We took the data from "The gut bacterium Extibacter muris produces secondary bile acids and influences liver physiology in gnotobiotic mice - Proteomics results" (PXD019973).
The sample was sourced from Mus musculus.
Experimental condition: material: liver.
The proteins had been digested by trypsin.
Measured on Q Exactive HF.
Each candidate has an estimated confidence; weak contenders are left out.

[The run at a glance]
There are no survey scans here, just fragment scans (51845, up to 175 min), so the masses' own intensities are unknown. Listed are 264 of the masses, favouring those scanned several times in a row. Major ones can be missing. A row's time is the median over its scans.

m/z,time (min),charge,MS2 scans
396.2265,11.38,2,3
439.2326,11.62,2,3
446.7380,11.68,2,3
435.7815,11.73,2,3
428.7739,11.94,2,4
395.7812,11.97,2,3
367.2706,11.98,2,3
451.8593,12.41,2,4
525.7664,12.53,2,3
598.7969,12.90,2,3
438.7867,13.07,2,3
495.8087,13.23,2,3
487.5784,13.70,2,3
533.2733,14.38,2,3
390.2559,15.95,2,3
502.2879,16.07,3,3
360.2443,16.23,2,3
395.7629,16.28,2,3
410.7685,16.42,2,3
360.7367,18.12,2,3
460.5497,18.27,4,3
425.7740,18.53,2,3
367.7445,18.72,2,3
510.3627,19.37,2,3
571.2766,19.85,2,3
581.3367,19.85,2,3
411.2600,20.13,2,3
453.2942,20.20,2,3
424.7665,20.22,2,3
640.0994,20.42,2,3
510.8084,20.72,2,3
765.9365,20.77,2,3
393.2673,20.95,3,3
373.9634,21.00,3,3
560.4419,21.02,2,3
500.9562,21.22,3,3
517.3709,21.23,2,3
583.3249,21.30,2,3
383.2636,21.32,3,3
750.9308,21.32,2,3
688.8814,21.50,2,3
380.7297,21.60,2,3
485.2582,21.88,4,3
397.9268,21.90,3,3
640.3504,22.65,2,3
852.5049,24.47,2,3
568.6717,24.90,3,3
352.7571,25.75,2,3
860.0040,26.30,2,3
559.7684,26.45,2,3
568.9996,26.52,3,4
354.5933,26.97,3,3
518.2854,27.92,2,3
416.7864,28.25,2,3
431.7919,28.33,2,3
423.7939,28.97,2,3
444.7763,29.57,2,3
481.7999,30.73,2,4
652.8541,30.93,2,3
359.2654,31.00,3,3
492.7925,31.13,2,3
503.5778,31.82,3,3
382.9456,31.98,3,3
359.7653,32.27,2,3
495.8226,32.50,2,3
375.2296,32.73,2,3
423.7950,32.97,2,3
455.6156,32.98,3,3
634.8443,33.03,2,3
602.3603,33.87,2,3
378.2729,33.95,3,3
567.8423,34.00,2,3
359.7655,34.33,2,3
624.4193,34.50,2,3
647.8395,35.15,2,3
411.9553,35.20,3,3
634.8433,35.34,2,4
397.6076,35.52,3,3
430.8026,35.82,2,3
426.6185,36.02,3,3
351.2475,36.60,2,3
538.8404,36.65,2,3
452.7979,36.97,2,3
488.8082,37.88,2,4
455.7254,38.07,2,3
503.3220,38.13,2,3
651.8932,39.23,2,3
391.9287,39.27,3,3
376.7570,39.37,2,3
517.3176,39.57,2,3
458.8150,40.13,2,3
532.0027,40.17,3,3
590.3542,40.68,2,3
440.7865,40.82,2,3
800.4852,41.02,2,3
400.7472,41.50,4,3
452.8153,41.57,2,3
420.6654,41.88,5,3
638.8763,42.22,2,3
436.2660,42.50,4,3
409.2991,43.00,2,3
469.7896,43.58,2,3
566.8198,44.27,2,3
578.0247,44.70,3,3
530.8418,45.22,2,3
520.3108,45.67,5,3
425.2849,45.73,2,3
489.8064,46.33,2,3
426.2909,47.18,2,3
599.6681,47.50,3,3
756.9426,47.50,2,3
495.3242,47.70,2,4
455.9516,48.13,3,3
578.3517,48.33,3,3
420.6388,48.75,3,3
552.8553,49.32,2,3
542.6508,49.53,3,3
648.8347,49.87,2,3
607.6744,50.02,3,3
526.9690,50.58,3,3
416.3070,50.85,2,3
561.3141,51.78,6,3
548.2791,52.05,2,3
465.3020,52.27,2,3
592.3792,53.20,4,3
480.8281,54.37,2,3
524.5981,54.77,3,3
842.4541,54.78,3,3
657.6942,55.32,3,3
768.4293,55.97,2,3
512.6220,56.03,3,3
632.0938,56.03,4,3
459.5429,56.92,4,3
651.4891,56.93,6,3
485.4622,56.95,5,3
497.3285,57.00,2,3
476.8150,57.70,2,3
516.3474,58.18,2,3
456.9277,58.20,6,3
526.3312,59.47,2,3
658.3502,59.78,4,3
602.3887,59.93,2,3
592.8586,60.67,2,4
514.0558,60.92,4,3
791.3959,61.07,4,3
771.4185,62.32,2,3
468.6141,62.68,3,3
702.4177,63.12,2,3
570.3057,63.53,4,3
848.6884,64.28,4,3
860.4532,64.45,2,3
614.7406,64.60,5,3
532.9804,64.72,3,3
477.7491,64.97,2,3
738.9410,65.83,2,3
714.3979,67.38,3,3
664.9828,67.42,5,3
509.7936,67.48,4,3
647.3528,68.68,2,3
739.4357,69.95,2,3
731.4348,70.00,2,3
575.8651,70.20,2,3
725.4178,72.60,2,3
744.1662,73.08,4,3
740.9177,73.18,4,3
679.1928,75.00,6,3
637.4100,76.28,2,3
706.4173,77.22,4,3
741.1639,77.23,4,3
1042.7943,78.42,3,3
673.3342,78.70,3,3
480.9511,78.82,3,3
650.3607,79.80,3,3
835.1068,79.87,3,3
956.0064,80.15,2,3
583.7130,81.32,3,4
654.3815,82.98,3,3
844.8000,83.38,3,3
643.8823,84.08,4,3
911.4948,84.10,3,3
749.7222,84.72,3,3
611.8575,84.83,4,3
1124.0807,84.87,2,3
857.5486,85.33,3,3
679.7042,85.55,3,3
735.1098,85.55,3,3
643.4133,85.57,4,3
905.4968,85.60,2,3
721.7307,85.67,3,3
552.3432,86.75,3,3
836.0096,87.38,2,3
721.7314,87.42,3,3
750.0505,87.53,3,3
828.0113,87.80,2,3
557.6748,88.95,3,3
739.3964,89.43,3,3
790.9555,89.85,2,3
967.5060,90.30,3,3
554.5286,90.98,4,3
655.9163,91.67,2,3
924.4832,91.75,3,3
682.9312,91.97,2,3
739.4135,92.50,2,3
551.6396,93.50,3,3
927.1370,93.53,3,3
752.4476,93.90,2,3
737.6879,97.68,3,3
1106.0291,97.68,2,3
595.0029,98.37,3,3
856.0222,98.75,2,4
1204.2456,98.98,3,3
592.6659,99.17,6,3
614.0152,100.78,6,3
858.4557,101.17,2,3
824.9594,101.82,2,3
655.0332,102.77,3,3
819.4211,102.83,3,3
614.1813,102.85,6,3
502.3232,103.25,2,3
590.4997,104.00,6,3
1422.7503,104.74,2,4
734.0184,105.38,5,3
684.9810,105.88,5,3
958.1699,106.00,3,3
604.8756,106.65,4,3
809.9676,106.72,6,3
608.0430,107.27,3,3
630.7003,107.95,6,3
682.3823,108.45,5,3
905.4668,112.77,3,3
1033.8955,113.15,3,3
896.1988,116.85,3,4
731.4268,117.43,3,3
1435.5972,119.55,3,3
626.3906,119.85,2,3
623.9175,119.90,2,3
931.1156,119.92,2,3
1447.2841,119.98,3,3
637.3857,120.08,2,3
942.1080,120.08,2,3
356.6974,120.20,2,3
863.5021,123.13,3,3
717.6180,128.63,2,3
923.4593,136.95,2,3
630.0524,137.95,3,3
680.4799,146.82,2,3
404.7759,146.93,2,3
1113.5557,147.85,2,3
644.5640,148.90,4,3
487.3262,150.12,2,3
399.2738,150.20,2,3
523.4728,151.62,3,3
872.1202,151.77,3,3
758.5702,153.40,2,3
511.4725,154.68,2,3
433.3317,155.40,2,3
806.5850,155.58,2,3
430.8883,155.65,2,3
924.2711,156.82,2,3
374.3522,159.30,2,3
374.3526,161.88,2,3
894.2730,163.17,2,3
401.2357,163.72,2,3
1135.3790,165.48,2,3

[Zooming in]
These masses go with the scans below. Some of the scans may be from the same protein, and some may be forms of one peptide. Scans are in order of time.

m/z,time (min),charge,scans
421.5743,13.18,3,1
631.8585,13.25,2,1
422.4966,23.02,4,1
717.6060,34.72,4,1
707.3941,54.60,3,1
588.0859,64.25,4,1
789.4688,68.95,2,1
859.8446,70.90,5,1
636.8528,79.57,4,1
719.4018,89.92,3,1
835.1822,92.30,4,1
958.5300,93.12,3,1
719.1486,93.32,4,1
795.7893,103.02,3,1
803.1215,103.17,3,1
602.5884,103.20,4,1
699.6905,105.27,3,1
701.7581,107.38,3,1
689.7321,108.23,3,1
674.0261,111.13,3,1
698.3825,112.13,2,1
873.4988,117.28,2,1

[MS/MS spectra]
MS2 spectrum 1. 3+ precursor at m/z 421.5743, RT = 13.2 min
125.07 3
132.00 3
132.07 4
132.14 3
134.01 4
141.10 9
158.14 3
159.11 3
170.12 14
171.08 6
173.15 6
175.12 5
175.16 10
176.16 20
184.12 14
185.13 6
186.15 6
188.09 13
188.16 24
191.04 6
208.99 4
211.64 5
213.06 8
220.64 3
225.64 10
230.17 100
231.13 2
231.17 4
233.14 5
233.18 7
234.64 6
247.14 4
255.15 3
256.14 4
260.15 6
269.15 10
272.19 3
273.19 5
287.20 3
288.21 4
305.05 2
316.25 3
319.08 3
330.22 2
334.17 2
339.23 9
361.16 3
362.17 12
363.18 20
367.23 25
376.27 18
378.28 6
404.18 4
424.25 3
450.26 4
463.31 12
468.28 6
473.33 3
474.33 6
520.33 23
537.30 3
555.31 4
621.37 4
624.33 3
Ions assigned:
  376.27 y1 +K(tmt)
  463.31 y2 +S
  520.33 y3 +G
  621.37 y4 +T
  367.23 b1 +(tmt)-H
  184.12 b1++
  468.28 b2 +T
  234.64 b2++
  555.31 b3 +S
  450.26 b2-H2O
  225.64 b2-H2O++
  537.30 b3-H2O
  269.15 b3-H2O++
  624.33 b4-H2O
  339.23 a1
  230.17 tag ion
Rank 1: (tmt)-HTSSTGSK(tmt) (confident)
Source protein: Calpastatin (Cast, P51125)

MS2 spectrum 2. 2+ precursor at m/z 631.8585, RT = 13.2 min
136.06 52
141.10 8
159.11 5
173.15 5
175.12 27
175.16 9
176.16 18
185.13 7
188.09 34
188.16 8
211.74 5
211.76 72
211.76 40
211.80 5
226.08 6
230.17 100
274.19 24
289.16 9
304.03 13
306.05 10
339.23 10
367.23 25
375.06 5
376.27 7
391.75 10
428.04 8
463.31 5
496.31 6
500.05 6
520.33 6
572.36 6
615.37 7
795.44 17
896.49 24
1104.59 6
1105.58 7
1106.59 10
The same neutral mass as scan 1, in a different charge state and at about the same time. Recurring here: scan 1's b1, y1, y2 and y3.
Ions assigned:
  376.27 y1 +K(tmt)
  463.31 y2 +S
  520.33 y3 +G
  795.44 y6 +SST
  896.49 y7 +T
  367.23 b1 +(tmt)-H
  339.23 a1
  230.17 tag ion
Rank 1: (tmt)-HTSSTGSK(tmt) (confident)
Source protein: Calpastatin (Cast, P51125)

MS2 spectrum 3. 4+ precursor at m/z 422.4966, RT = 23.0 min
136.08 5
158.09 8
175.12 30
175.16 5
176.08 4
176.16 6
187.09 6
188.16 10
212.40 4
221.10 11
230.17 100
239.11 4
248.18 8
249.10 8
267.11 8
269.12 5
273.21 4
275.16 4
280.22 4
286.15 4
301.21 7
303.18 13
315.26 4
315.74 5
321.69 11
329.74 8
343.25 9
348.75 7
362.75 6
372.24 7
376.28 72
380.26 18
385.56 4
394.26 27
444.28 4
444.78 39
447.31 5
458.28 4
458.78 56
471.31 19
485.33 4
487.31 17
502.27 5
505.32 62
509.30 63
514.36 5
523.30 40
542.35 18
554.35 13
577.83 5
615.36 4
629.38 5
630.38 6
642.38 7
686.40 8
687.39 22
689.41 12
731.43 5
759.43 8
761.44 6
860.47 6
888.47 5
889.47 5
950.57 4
Ions assigned:
  376.28 y1 +K(tmt)
  505.32 y2 +E
  642.38 y3 +H
  321.69 y3++
  301.21 b1 +(tmt)-A
  329.74 b2++ +K(tmt)
  394.26 b3++ +E
  458.78 b4++ +E
  523.30 b5++ +E
  487.31 y2-H2O
  273.21 a1
  230.17 tag ion
Rank 1: (tmt)-AK(tmt)EEEHEK(tmt) (confident)
Source protein: Calpastatin (Cast, P51125)

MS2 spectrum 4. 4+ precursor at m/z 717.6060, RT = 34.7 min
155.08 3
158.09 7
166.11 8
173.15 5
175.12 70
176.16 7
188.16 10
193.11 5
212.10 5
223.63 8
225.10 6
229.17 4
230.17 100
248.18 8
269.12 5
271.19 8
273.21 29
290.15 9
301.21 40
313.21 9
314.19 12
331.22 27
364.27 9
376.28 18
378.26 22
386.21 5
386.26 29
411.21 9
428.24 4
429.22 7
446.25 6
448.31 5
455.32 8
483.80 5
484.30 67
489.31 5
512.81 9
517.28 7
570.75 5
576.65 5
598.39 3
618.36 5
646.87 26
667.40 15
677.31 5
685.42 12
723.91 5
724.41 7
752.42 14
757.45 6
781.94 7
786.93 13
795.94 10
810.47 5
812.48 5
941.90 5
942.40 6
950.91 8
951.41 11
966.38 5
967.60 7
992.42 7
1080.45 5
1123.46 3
Ions assigned:
  175.12 y1 +R
  331.22 y2 +R
  166.11 y2++
  446.25 y3 +D
  223.63 y3++
  570.75 y10++
  950.91 y20++
  301.21 b1 +(tmt)-A
  378.26 b3++ +PK(tmt)
  967.60 b5 +PD
  484.30 b5++
  512.81 b6++ +G
  618.36 b9++ +PGG
  646.87 b10++ +G
  723.91 b12++ +PG
  752.42 b13++ +G
  795.94 b14++ +S
  576.65 b15+++ +H
  158.09 y1-NH3
  313.21 y2-H2O
  314.19 y2-NH3
  428.24 y3-H2O
  429.22 y3-NH3
  992.42 y9-NH3
  1123.46 y10-NH3
  941.90 y20-H2O++
  942.40 y20-NH3++
  786.93 b14-H2O++
  273.21 a1
  155.08 internal GP
  212.10 internal GPG
  225.10 internal SH
  269.12 internal GPGG
  455.32 internal PK(tmt)
  667.40 internal PK(tmt)PD
  230.17 tag ion
  724.41 b12++ 13C
  951.41 y20++ 13C
Rank 1: (tmt)-APK(tmt)PDGPGGGPGGSHMGGNYGDDRR (confident)
Source protein: RNA-binding protein FUS (Fus, P56959)

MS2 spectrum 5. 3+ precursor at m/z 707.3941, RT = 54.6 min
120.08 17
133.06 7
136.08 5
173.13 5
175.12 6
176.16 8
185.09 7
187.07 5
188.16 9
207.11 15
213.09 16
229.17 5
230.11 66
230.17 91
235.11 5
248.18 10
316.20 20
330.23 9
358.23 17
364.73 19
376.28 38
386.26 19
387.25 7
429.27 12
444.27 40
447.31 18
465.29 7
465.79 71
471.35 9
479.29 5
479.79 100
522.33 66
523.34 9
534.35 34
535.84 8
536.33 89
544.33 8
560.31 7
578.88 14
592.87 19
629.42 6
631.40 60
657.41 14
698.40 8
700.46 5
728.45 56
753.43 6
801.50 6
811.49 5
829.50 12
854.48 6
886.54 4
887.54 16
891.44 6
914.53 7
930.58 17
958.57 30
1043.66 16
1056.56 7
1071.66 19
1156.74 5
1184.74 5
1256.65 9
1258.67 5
Ions assigned:
  376.28 y1 +K(tmt)
  447.31 y2 +A
  534.35 y3 +S
  631.40 y4 +P
  316.20 y4++
  471.35 b2 +LK(tmt)
  657.41 b4 +GE
  728.45 b5 +A
  364.73 b5++
  829.50 b6 +T
  811.49 b6-H2O
  629.42 a4
  700.46 a5
  801.50 a6
  544.33 internal K(tmt)GE
  120.08 immonium F
  230.17 tag ion
Rank 1: LK(tmt)GEATVSFDDPPSAK(tmt) (confident)
Source protein: RNA-binding protein FUS (Fus, P56959)

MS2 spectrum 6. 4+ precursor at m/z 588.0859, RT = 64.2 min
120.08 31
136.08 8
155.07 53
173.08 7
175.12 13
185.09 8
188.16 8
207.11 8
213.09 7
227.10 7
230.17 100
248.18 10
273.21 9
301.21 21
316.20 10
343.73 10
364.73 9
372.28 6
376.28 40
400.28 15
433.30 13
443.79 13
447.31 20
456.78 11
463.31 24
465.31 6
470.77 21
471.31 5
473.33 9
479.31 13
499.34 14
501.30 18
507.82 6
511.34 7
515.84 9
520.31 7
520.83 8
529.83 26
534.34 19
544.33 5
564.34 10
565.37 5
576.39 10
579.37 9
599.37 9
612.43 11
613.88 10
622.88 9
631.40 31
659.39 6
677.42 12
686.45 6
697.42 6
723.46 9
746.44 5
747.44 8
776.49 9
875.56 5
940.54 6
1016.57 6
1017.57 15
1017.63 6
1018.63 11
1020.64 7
Compared with scan 5, the neutral mass is about 229.15 Da heavier. Recurring here: that scan's y1, y2, y3, y4 and y4++. Shifted by that mass, divided by the ion's charge: that scan's b5++ to 479.31.
Ions assigned:
  376.28 y1 +K(tmt)
  447.31 y2 +A
  534.34 y3 +S
  631.40 y4 +P
  316.20 y4++
  364.73 y5++ +P
  443.79 b4++
  479.31 b5++ +A
  529.83 b6++ +T
  579.37 b7++ +V
  622.88 b8++ +S
  520.83 b6-H2O++
  613.88 b8-H2O++
  544.33 internal K(tmt)GE
  120.08 immonium F
  230.17 tag ion
Rank 1: (tmt)-LK(tmt)GEATVSFDDPPSAK(tmt) (confident)
Source protein: RNA-binding protein FUS (Fus, P56959)

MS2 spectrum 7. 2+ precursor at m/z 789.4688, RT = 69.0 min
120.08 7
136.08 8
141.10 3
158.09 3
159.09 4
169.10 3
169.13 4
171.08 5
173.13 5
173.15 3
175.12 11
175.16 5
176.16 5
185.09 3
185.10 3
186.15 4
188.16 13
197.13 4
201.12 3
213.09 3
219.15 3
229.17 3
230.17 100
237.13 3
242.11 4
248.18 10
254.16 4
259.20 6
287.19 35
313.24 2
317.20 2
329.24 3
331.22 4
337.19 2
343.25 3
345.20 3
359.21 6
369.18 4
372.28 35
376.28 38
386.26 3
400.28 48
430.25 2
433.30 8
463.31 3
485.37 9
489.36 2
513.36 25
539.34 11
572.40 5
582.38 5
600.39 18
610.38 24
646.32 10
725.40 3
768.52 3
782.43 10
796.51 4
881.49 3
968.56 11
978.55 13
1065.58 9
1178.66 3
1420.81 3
Ions assigned:
  376.28 y1 +K(tmt)
  539.34 y2 +Y
  610.38 y3 +A
  725.40 y4 +D
  782.43 y5 +G
  881.49 y6 +V
  978.55 y7 +P
  1065.58 y8 +S
  1178.66 y9 +I
  287.19 b1 +(tmt)-G
  400.28 b2 +I
  513.36 b3 +I
  600.39 b4 +S
  796.51 b6 +PV
  968.56 b8 +GD
  582.38 b4-H2O
  259.20 a1
  372.28 a2
  485.37 a3
  572.40 a4
  768.52 a6
  169.13 internal PV-CO
  173.13 internal IS-CO
  185.09 internal SP
  197.13 internal PV
  201.12 internal IS
  369.18 internal PVGD
  136.08 immonium Y
  230.17 tag ion
Rank 1: (tmt)-GIISPVGDAYK(tmt) (confident)
Source protein: Nicotinamide/nicotinic acid mononucleotide adenylyltransferase 1 (Nmnat1, Q9EPA7)

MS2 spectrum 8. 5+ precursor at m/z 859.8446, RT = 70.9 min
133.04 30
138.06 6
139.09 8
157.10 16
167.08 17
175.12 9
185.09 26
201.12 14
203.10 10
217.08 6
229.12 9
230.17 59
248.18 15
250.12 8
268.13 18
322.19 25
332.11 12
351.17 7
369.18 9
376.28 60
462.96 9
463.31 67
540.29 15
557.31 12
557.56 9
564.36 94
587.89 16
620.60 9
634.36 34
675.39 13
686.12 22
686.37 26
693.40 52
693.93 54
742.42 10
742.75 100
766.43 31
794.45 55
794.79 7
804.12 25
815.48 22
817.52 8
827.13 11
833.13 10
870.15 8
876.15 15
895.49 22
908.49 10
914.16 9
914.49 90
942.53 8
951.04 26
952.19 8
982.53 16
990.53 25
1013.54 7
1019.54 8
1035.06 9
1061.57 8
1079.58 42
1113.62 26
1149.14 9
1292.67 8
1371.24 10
Ions assigned:
  376.28 y1 +K(tmt)
  463.31 y2 +S
  564.36 y3 +T
  693.40 y4 +E
  794.45 y5 +T
  895.49 y6 +T
  982.53 y7 +S
  1079.58 y8 +P
  540.29 y8++
  817.52 b3 +(tmt)-K(tmt)TE
  587.89 b4++ +K(tmt)
  693.93 b6++ +PD
  462.96 b6+++
  815.48 b8++ +QD
  951.04 b10++ +RD
  634.36 b10+++
  1113.62 b13++ +PID
  742.75 b13+++
  1149.14 b14++ +A
  766.43 b14+++
  804.12 b15+++ +L
  833.13 b16+++ +S
  876.15 b17+++ +E
  1371.24 b18++ +D
  914.49 b18+++
  952.19 b19+++ +L
  990.53 b20+++ +D
  1019.54 b21+++ +S
  675.39 y4-H2O
  1061.57 y8-H2O
  942.53 b10-NH3++
  157.10 internal PS-CO
  167.08 internal PS-H2O
  185.09 internal PS
  201.12 internal LS
  203.10 internal TT
  217.08 internal SE
  229.12 internal ID
  332.11 internal SED
  133.04 immonium C(cam)
  230.17 tag ion
Rank 1: (tmt)-K(tmt)TEK(tmt)PDQDRDPIDALSEDLDSC(cam)PSTTETSK(tmt) (confident)
Source protein: Calpastatin (Cast, P51125)

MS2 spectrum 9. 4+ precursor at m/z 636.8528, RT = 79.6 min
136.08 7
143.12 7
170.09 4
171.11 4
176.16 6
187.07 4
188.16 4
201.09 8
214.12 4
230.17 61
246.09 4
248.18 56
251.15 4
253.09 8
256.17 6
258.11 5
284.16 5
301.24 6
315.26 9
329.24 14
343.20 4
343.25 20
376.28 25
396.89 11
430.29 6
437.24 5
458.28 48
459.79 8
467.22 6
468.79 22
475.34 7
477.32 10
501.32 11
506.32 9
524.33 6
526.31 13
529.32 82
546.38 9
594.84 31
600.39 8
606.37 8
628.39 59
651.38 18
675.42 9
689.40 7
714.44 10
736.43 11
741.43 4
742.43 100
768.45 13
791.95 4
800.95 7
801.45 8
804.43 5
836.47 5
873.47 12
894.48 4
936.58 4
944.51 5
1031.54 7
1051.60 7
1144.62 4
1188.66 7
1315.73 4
Ions assigned:
  376.28 y1 +K(tmt)
  873.47 y6
  437.24 y6++
  944.51 y7 +A
  1031.54 y8 +S
  430.29 b2 +(tmt)-SL
  501.32 b3 +A
  800.95 b13++
  836.47 b14++ +A
  741.43 y5-NH3
  791.95 b13-H2O++
  230.17 tag ion
  801.45 b13++ 13C
Rank 1: (tmt)-SLAFHGC(cam)LLIATSADDIGPK(tmt) (tentative) / (tmt)-VEGLTSDTAERVLEVMAHK(tmt) selected as M+1 (doubtful)
The evidence is split between these peptides.
Source protein: Uncharacterized protein (Q8CBS4), if the peptide is right

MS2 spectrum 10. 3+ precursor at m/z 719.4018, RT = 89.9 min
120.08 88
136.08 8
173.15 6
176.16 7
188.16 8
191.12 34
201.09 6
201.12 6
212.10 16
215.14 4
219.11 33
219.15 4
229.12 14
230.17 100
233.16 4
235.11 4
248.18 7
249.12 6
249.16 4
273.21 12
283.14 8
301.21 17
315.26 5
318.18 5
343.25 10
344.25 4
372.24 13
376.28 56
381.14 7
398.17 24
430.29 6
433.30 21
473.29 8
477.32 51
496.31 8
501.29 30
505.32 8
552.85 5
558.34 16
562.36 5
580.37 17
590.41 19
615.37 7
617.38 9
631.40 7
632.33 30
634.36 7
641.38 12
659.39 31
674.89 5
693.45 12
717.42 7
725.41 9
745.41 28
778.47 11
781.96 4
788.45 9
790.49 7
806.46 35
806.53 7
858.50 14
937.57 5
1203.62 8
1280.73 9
Ions assigned:
  376.28 y1 +K(tmt)
  505.32 y2 +E
  634.36 y3 +E
  496.31 y4++ +K(tmt)
  552.85 y5++ +I
  617.38 y6++ +E
  674.89 y7++ +D
  725.41 y8++ +T
  781.96 y9++ +L
  219.11 b2 +AF
  318.18 b3 +V
  191.12 a2
  120.08 immonium F
  230.17 tag ion
Rank 1: AFVEFLTDEIK(tmt)EEK(tmt) (confident)
Source protein: Complement component 1 Q subcomponent-binding protein, mitochondrial (C1qbp, O35658)

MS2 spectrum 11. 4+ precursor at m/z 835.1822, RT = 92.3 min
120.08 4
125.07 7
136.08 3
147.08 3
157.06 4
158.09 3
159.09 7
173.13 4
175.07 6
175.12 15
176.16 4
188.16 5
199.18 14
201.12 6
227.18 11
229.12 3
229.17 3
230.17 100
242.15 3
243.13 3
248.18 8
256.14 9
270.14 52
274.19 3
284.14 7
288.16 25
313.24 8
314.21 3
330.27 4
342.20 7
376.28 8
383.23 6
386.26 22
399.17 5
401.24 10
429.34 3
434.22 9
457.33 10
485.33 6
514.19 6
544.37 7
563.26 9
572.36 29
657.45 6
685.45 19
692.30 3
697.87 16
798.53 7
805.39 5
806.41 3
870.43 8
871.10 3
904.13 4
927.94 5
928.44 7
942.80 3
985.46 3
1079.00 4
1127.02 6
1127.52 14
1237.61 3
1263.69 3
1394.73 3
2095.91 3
Ions assigned: no assignments
Rank 1: unidentified

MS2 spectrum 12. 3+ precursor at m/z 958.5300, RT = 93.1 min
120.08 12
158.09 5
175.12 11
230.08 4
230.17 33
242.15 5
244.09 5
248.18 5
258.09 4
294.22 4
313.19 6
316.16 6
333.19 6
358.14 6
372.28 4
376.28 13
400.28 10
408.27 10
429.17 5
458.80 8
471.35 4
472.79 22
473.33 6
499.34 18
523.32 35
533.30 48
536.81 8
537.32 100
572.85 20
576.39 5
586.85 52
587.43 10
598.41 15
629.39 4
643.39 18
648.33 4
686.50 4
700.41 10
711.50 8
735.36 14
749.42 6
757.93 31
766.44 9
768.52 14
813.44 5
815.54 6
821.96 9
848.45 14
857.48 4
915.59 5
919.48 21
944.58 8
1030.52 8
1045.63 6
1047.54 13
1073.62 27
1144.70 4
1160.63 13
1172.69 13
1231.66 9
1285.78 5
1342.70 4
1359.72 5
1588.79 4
Ions assigned:
  175.12 y1 +R
  333.19 y3 +GT
  533.30 y5 +SL
  648.33 y6 +D
  735.36 y7 +S
  848.45 y8 +L
  919.48 y9 +A
  1047.54 y10 +Q
  1160.63 y11 +L
  1231.66 y12 +A
  1359.72 y13 +Q
  1588.79 y15 +ND
  587.43 b1 +(tmt)-K(tmt)
  294.22 b1++
  686.50 b2 +V
  815.54 b3 +E
  408.27 b3++
  944.58 b4 +E
  472.79 b4++
  1073.62 b5 +E
  537.32 b5++
  1172.69 b6 +V
  586.85 b6++
  1285.78 b7 +I
  643.39 b7++
  700.41 b8++ +N
  757.93 b9++ +D
  821.96 b10++ +Q
  857.48 b11++ +A
  158.09 y1-NH3
  316.16 y3-NH3
  1030.52 y10-NH3
  1342.70 y13-NH3
  749.42 b9-NH3++
  813.44 b10-NH3++
  1045.63 a5
  1144.70 a6
  230.08 internal ND
  242.15 internal LQ
  244.09 internal DQ
  313.19 internal QAL
  358.14 internal NDQ
  429.17 internal NDQA
  230.17 tag ion
Rank 1: (tmt)-K(tmt)VEEEVINDQALQALSDSLGTR (confident)
Source protein: Calpastatin (Cast, P51125)

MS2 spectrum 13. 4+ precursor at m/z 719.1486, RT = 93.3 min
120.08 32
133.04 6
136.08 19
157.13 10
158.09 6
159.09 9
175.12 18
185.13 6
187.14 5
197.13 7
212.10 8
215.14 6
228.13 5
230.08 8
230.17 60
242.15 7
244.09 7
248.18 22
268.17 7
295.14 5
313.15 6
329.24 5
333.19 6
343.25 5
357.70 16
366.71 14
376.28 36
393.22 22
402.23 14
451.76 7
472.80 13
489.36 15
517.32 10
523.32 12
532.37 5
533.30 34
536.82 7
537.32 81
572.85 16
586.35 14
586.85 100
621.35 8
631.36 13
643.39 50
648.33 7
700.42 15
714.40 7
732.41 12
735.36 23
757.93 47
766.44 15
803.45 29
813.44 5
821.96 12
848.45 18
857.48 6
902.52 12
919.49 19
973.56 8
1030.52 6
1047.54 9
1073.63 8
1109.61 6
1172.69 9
The same neutral mass as scan 12, in a different charge state and at about the same time. The peaks in common include scan 12's y1, y3, y5, y6, y7, y8, y9 and y10.
Ions assigned:
  175.12 y1 +R
  333.19 y3 +GT
  533.30 y5 +SL
  648.33 y6 +D
  735.36 y7 +S
  848.45 y8 +L
  919.49 y9 +A
  1047.54 y10 +Q
  472.80 b4++
  1073.63 b5 +E
  537.32 b5++
  1172.69 b6 +V
  586.85 b6++
  643.39 b7++ +I
  700.42 b8++ +N
  757.93 b9++ +D
  821.96 b10++ +Q
  857.48 b11++ +A
  158.09 y1-NH3
  1030.52 y10-NH3
  813.44 b10-NH3++
  157.13 internal AL-CO
  185.13 internal AL
  228.13 internal IN
  230.08 internal ND
  242.15 internal LQ
  244.09 internal DQ
  230.17 tag ion
Rank 1: (tmt)-K(tmt)VEEEVINDQALQALSDSLGTR (confident)
Source protein: Calpastatin (Cast, P51125)

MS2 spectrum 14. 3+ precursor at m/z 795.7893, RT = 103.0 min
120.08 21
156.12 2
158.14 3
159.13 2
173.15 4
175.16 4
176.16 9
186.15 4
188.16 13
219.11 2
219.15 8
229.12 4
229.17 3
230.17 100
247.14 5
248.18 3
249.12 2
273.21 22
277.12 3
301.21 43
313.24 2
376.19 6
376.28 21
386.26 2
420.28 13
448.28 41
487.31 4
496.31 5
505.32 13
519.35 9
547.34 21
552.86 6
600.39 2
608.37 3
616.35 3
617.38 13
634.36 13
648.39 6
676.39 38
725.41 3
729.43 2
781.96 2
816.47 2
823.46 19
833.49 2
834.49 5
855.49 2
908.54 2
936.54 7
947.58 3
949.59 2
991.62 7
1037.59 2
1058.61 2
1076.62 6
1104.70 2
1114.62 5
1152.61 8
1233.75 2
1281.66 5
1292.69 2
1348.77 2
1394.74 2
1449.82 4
Relative to scan 10, this peptide measures about 229.16 Da heavier. Shared peaks include that scan's y1, y2, y3, y4++, y5++, y6++, y8++ and y9++. Moved by the same mass: that scan's b2 to 448.28, b3 to 547.34.
Ions assigned:
  376.28 y1 +K(tmt)
  505.32 y2 +E
  634.36 y3 +E
  991.62 y4 +K(tmt)
  496.31 y4++
  1104.70 y5 +I
  552.86 y5++
  1233.75 y6 +E
  617.38 y6++
  1348.77 y7 +D
  1449.82 y8 +T
  725.41 y8++
  781.96 y9++ +L
  855.49 y10++ +F
  301.21 b1 +(tmt)-A
  448.28 b2 +F
  547.34 b3 +V
  676.39 b4 +E
  823.46 b5 +F
  936.54 b6 +L
  1037.59 b7 +T
  1152.61 b8 +D
  1281.66 b9 +E
  1394.74 b10 +I
  487.31 y2-H2O
  616.35 y3-H2O
  608.37 y6-H2O++
  273.21 a1
  420.28 a2
  519.35 a3
  648.39 a4
  908.54 a6
  219.15 internal FV-CO
  229.12 internal VE
  247.14 internal FV
  249.12 internal EF-CO
  277.12 internal EF
  376.19 internal FVE
  600.39 internal EIK(tmt)
  729.43 internal EIK(tmt)E
  120.08 immonium F
  230.17 tag ion
Rank 1: (tmt)-AFVEFLTDEIK(tmt)EEK(tmt) (confident)
Source protein: Complement component 1 Q subcomponent-binding protein, mitochondrial (C1qbp, O35658)

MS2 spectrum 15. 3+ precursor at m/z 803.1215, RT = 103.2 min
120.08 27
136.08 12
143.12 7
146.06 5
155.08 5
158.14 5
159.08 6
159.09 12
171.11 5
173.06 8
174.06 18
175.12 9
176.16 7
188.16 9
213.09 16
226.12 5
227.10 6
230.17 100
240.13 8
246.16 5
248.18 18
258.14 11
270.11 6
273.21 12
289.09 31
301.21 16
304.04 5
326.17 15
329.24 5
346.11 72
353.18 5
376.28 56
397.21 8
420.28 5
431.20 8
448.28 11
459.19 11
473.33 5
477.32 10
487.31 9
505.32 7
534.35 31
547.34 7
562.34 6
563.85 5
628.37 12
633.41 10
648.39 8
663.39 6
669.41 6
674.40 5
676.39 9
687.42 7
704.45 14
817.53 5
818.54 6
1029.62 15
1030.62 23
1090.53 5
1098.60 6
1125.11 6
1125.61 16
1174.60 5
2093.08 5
Relative to scan 14, this peptide measures about 22.00 Da heavier. Recurring here: scan 14's b1, b2, b3, b4, y1 and y2. Moved by the same mass, divided by the ion's charge: scan 14's y5++ to 563.85, y6++ to 628.37.
Ions assigned:
  376.28 y1 +K(tmt)
  505.32 y2 +E
  563.85 y5++ +IK(tmt)E(na)
  628.37 y6++ +E
  301.21 b1 +(tmt)-A
  448.28 b2 +F
  547.34 b3 +V
  676.39 b4 +E
  487.31 y2-H2O
  273.21 a1
  420.28 a2
  648.39 a4
  120.08 immonium F
  230.17 tag ion
Rank 1: (tmt)-AFVEFLTDEIK(tmt)EEK(tmt) plus a sodium ion in place of a proton (+21.982 Da), site not determined (fairly confident)
Source protein: Complement component 1 Q subcomponent-binding protein, mitochondrial (C1qbp, O35658)

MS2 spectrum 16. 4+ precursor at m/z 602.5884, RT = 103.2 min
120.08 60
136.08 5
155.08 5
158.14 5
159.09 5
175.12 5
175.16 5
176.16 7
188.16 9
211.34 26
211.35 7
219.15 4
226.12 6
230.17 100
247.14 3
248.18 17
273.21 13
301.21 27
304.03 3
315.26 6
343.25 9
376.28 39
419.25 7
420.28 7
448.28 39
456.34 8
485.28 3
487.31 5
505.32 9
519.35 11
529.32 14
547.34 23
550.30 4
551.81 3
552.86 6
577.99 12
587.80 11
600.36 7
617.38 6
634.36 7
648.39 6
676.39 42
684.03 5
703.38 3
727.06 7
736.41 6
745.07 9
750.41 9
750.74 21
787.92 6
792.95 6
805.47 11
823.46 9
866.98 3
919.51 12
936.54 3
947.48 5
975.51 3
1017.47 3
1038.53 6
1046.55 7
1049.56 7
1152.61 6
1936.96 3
Same neutral mass as scan 15, at another charge and at about the same time. A modification may sit on another residue here, which would move the fragments between the two sites. Shared peaks include that scan's b1, b2, b3, b4, y1 and y2.
Ions assigned:
  376.28 y1 +K(tmt)
  505.32 y2 +E
  634.36 y3 +E
  552.86 y5++ +IK(tmt)
  617.38 y6++ +E
  736.41 y8++ +TD(na)
  792.95 y9++ +L
  577.99 y10+++ +F
  301.21 b1 +(tmt)-A
  448.28 b2 +F
  547.34 b3 +V
  676.39 b4 +E
  823.46 b5 +F
  936.54 b6 +L
  487.31 y2-H2O
  273.21 a1
  420.28 a2
  519.35 a3
  648.39 a4
  219.15 internal FV-CO
  247.14 internal FV
  120.08 immonium F
  230.17 tag ion
Rank 1: (tmt)-AFVEFLTDEIK(tmt)EEK(tmt) with a sodium ion in place of a proton (+21.982 Da); the site is not settled (fairly confident)
Source protein: Complement component 1 Q subcomponent-binding protein, mitochondrial (C1qbp, O35658)

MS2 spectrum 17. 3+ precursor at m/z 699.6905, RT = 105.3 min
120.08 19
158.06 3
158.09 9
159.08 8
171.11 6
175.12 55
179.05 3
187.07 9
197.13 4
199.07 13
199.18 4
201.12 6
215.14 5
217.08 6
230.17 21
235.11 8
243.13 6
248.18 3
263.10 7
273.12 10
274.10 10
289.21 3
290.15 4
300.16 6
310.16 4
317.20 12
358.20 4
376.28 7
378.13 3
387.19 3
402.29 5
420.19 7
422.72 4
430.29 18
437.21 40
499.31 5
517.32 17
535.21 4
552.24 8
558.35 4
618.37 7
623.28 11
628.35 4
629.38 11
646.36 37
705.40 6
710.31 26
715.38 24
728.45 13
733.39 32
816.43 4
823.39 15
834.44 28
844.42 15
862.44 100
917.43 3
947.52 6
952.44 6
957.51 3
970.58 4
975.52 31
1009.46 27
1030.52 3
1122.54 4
Ions assigned:
  175.12 y1 +R
  290.15 y2 +D
  437.21 y3 +F
  552.24 y4 +D
  623.28 y5 +A
  710.31 y6 +S
  823.39 y7 +L
  952.44 y8 +E
  1009.46 y9 +G
  1122.54 y10 +I
  317.20 b1 +(tmt)-S
  430.29 b2 +L
  517.32 b3 +S
  646.36 b4 +E
  733.39 b5 +S
  862.44 b6 +E
  975.52 b7 +L
  158.09 y1-NH3
  273.12 y2-NH3
  420.19 y3-NH3
  535.21 y4-NH3
  499.31 b3-H2O
  628.35 b4-H2O
  715.38 b5-H2O
  844.42 b6-H2O
  957.51 b7-H2O
  289.21 a1
  402.29 a2
  618.37 a4
  705.40 a5
  834.44 a6
  947.52 a7
  159.08 internal SA
  171.11 internal IG
  187.07 internal GE
  199.07 internal SE-H2O
  201.12 internal LS
  215.14 internal EL-CO
  217.08 internal SE
  235.11 internal DF-CO
  243.13 internal EL
  263.10 internal DF
  274.10 internal SAD
  300.16 internal IGE
  378.13 internal DFD
  387.19 internal GELS
  120.08 immonium F
  230.17 tag ion
Rank 1: (tmt)-SLSESELIGELSADFDR (confident)
Source protein: Calpastatin (Cast, P51125)

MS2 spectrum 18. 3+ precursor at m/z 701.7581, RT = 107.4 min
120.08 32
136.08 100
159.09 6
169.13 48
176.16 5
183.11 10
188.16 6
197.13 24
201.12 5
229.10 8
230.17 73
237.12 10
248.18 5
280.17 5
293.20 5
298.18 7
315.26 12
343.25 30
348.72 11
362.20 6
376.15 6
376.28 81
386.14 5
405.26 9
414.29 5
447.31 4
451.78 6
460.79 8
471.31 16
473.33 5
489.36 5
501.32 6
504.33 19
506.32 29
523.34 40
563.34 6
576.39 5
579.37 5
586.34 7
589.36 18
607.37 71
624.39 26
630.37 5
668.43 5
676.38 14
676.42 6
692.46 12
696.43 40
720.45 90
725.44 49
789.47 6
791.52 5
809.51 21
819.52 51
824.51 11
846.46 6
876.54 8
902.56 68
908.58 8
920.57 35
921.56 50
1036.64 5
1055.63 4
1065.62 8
Ions assigned:
  376.28 y1 +K(tmt)
  523.34 y2 +F
  624.39 y3 +T
  725.44 y4 +T
  824.51 y5 +V
  921.56 y6 +P
  343.25 b1 +(tmt)-L
  506.32 b2 +Y
  607.37 b3 +T
  720.45 b4 +L
  819.52 b5 +V
  920.57 b6 +T
  589.36 b3-H2O
  902.56 b6-H2O
  1065.62 b7-H2O
  315.26 a1
  579.37 a3
  692.46 a4
  791.52 a5
  169.13 internal VP-CO
  183.11 internal VT-H2O
  197.13 internal VP
  201.12 internal VT
  280.17 internal PVT-H2O
  298.18 internal PVT
  120.08 immonium F
  136.08 immonium Y
  230.17 tag ion
Rank 1: (tmt)-LYTLVTYVPVTTFK(tmt) (confident)
Source protein: Large ribosomal subunit protein eL31 (Rpl31, P62900)
Probably co-isolated: (tmt)-LAGPQLVQMFIGDGAK(tmt) (3+, m/z 701.74): b2 414.29, y2 447.31, b3 471.31, y3 504.33, y5 676.38, b5 696.43, y6 789.47, b6 809.51, b7 908.58, b8 1036.64

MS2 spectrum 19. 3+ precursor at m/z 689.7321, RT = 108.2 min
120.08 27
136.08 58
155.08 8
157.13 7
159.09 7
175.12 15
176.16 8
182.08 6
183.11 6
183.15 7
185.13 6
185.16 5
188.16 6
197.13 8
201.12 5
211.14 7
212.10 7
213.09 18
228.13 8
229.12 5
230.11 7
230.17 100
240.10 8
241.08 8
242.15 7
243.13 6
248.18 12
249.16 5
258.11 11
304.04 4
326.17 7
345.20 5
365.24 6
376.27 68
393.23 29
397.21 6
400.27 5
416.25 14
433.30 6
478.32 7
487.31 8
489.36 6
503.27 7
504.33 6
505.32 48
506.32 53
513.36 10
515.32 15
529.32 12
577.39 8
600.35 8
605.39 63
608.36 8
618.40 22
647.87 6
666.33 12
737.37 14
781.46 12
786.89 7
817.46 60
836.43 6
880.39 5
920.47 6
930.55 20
Ions assigned:
  376.27 y1 +K(tmt)
  505.32 y2 +E
  618.40 y3 +I
  781.46 y4 +Y
  393.23 b1 +(tmt)-Y
  506.32 b2 +L
  605.39 b3 +V
  817.46 b5 +PD
  930.55 b6 +L
  487.31 y2-H2O
  365.24 a1
  478.32 a2
  577.39 a3
  197.13 internal VP
  201.12 internal DL-CO
  213.09 internal PD
  228.13 internal VQ
  229.12 internal DL
  230.11 internal QE-CO
  240.10 internal QE-H2O
  243.13 internal IE
  258.11 internal QE
  326.17 internal PDL
  136.08 immonium Y
  230.17 tag ion
Rank 1: (tmt)-YLVPDLVQEYIEK(tmt) (confident)
Source protein: Nicotinamide/nicotinic acid mononucleotide adenylyltransferase 1 (Nmnat1, Q9EPA7)

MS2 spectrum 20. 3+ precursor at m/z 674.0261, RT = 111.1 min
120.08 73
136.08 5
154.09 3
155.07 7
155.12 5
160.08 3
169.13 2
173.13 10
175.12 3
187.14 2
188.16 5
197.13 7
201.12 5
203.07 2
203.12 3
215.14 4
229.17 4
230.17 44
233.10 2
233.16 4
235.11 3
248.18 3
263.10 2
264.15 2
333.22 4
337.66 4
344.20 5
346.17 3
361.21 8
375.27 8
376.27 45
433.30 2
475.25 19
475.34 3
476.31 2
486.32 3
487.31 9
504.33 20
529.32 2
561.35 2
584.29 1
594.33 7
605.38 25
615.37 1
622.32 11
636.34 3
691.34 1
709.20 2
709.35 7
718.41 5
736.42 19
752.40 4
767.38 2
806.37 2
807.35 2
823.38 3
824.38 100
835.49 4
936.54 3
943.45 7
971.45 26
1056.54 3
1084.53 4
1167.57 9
Ions assigned:
  376.27 y1 +K(tmt)
  504.33 y2 +Q
  605.38 y3 +T
  736.42 y4 +M
  835.49 y5 +V
  936.54 y6 +T
  361.21 b1 +(tmt)-M
  475.25 b2 +N
  622.32 b3 +F
  709.35 b4 +S
  824.38 b5 +D
  971.45 b6 +F
  1084.53 b7 +L
  486.32 y2-H2O
  487.31 y2-NH3
  718.41 y4-H2O
  691.34 b4-H2O
  806.37 b5-H2O
  807.35 b5-NH3
  1167.57 b8-H2O
  333.22 a1
  594.33 a3
  943.45 a6
  1056.54 a7
  173.13 internal TV-CO
  187.14 internal LT-CO
  197.13 internal LT-H2O
  201.12 internal TV
  203.07 internal SD
  215.14 internal LT
  233.10 internal MT
  235.11 internal FS
  263.10 internal DF
  120.08 immonium F
  230.17 tag ion
Rank 1: (tmt)-MNFSDFLTVMTQK(tmt) (confident)
Source protein: Centrin-2 (Cetn2, Q9R1K9)

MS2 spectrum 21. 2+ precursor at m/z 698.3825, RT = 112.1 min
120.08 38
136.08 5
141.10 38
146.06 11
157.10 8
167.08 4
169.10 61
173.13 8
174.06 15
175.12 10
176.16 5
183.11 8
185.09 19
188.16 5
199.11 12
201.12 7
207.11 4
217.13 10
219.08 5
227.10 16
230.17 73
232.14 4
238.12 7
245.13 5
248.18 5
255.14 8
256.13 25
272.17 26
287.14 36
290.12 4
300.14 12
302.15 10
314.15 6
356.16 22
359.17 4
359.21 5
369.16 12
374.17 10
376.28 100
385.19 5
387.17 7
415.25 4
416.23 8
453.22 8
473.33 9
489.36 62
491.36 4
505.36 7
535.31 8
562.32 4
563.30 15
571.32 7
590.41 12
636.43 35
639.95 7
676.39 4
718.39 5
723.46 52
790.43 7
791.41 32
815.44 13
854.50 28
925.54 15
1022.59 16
Ions assigned:
  376.28 y1 +K(tmt)
  489.36 y2 +L
  636.43 y3 +F
  723.46 y4 +S
  854.50 y5 +M
  925.54 y6 +A
  1022.59 y7 +P
  174.06 b1 +(ac)-M
  287.14 b2 +L
  374.17 b3 +S
  356.16 b3-H2O
  453.22 b4-H2O
  146.06 a1
  141.10 internal PA-CO
  157.10 internal SP-CO
  167.08 internal SP-H2O
  169.10 internal PA
  173.13 internal LS-CO
  183.11 internal LS-H2O
  185.09 internal SP
  201.12 internal LS
  219.08 internal MS
  238.12 internal SPA-H2O
  256.13 internal SPA
  290.12 internal AMS
  300.14 internal PAM
  387.17 internal SPAM
  120.08 immonium F
  230.17 tag ion
Rank 1: (ac)-MLSPAMSFLK(tmt) (confident)
Source protein: Methylosome subunit pICln (Icln, P97506)

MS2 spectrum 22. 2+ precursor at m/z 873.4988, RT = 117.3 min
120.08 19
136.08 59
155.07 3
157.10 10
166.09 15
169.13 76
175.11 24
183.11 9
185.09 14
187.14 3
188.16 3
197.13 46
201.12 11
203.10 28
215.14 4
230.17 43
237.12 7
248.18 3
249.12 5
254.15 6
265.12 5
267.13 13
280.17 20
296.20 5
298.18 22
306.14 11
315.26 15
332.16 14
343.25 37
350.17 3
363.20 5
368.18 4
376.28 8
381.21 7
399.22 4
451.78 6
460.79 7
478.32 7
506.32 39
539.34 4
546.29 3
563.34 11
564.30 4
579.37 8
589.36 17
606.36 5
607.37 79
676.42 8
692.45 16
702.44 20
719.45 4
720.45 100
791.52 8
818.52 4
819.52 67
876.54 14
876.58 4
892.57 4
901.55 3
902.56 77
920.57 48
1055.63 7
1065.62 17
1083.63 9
Relative to scan 18, the neutral mass is about 357.27 Da lighter. The peaks in common include that scan's b1, b2, b3, b4, b5 and b6. Moved by the same mass: scan 18's y6 to 564.30 (y5 here).
Ions assigned:
  166.09 y1 +F
  267.13 y2 +T
  368.18 y3 +T
  564.30 y5 +PV
  343.25 b1 +(tmt)-L
  506.32 b2 +Y
  607.37 b3 +T
  720.45 b4 +L
  819.52 b5 +V
  920.57 b6 +T
  1083.63 b7 +Y
  249.12 y2-H2O
  350.17 y3-H2O
  546.29 y5-H2O
  589.36 b3-H2O
  702.44 b4-H2O
  902.56 b6-H2O
  1065.62 b7-H2O
  315.26 a1
  478.32 a2
  579.37 a3
  692.45 a4
  791.52 a5
  892.57 a6
  1055.63 a7
  169.13 internal VP-CO
  175.11 internal TT-CO
  183.11 internal VT-H2O
  185.09 internal TT-H2O
  187.14 internal TL-CO
  197.13 internal VP
  201.12 internal VT
  203.10 internal TT
  215.14 internal TL
  237.12 internal YT-CO
  265.12 internal YT
  280.17 internal PVT-H2O
  296.20 internal VPV
  298.18 internal PVT
  399.22 internal PVTT
  120.08 immonium F
  136.08 immonium Y
  230.17 tag ion
Rank 1: (tmt)-LYTLVTYVPVTTF (confident)
Source protein: Large ribosomal subunit protein eL31 (Rpl31, P62900)

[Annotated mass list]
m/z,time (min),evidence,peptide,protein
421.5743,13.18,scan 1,(tmt)-HTSSTGSK(tmt),Cast
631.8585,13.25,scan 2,(tmt)-HTSSTGSK(tmt),Cast
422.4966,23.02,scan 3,(tmt)-AK(tmt)EEEHEK(tmt),Cast
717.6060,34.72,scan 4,(tmt)-APK(tmt)PDGPGGGPGGSHMGGNYGDDRR,Fus
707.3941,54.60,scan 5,LK(tmt)GEATVSFDDPPSAK(tmt),Fus
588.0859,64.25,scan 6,(tmt)-LK(tmt)GEATVSFDDPPSAK(tmt),Fus
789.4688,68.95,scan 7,(tmt)-GIISPVGDAYK(tmt),Nmnat1
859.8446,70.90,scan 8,(tmt)-K(tmt)TEK(tmt)PDQDRDPIDALSEDLDSC(cam)PSTTETSK(tmt),Cast
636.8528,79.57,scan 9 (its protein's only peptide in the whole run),(tmt)-SLAFHGC(cam)LLIATSADDIGPK(tmt) (uncertain),"Uncharacterized protein (Q8CBS4), if the peptide is right (rests on one peptide)"
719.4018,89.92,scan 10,AFVEFLTDEIK(tmt)EEK(tmt),C1qbp
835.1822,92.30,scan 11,unlabelled,-
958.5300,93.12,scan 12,(tmt)-K(tmt)VEEEVINDQALQALSDSLGTR,Cast
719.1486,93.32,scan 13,(tmt)-K(tmt)VEEEVINDQALQALSDSLGTR,Cast
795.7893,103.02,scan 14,(tmt)-AFVEFLTDEIK(tmt)EEK(tmt),C1qbp
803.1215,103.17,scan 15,"(tmt)-AFVEFLTDEIK(tmt)EEK(tmt) and a sodium ion in place of a proton (+21.982 Da), position not fixed by the fragments",C1qbp
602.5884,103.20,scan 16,"(tmt)-AFVEFLTDEIK(tmt)EEK(tmt) and a sodium ion in place of a proton (+21.982 Da), position not fixed by the fragments",C1qbp
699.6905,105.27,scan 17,(tmt)-SLSESELIGELSADFDR,Cast
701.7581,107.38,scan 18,(tmt)-LYTLVTYVPVTTFK(tmt),Rpl31
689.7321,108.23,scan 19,(tmt)-YLVPDLVQEYIEK(tmt),Nmnat1
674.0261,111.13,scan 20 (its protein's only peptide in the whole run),(tmt)-MNFSDFLTVMTQK(tmt),Cetn2 (rests on one peptide)
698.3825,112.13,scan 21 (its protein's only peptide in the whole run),(ac)-MLSPAMSFLK(tmt),Icln (rests on one peptide)
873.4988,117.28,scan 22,(tmt)-LYTLVTYVPVTTF,Rpl31

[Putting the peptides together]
- Scans 1, 2, 3, 8, 12, 13 and 17: 5 peptides of Calpastatin (Cast, P51125). These scans cover residues 147-154, 360-381, 442-458, 540-547 and 715-744 of its 788 residues.
- Scans 4, 5 and 6: 2 peptides of RNA-binding protein FUS (Fus, P56959). These scans cover residues 326-341 and 442-466 of its 518 residues.
- Scans 7 and 19: 2 peptides of Nicotinamide/nicotinic acid mononucleotide adenylyltransferase 1 (Nmnat1, Q9EPA7). These scans cover residues 46-56 and 239-251 of its 285 residues.
- Scans 18 and 22: 2 peptides of Large ribosomal subunit protein eL31 (Rpl31, P62900). These scans cover residues 102-115 of its 125 residues.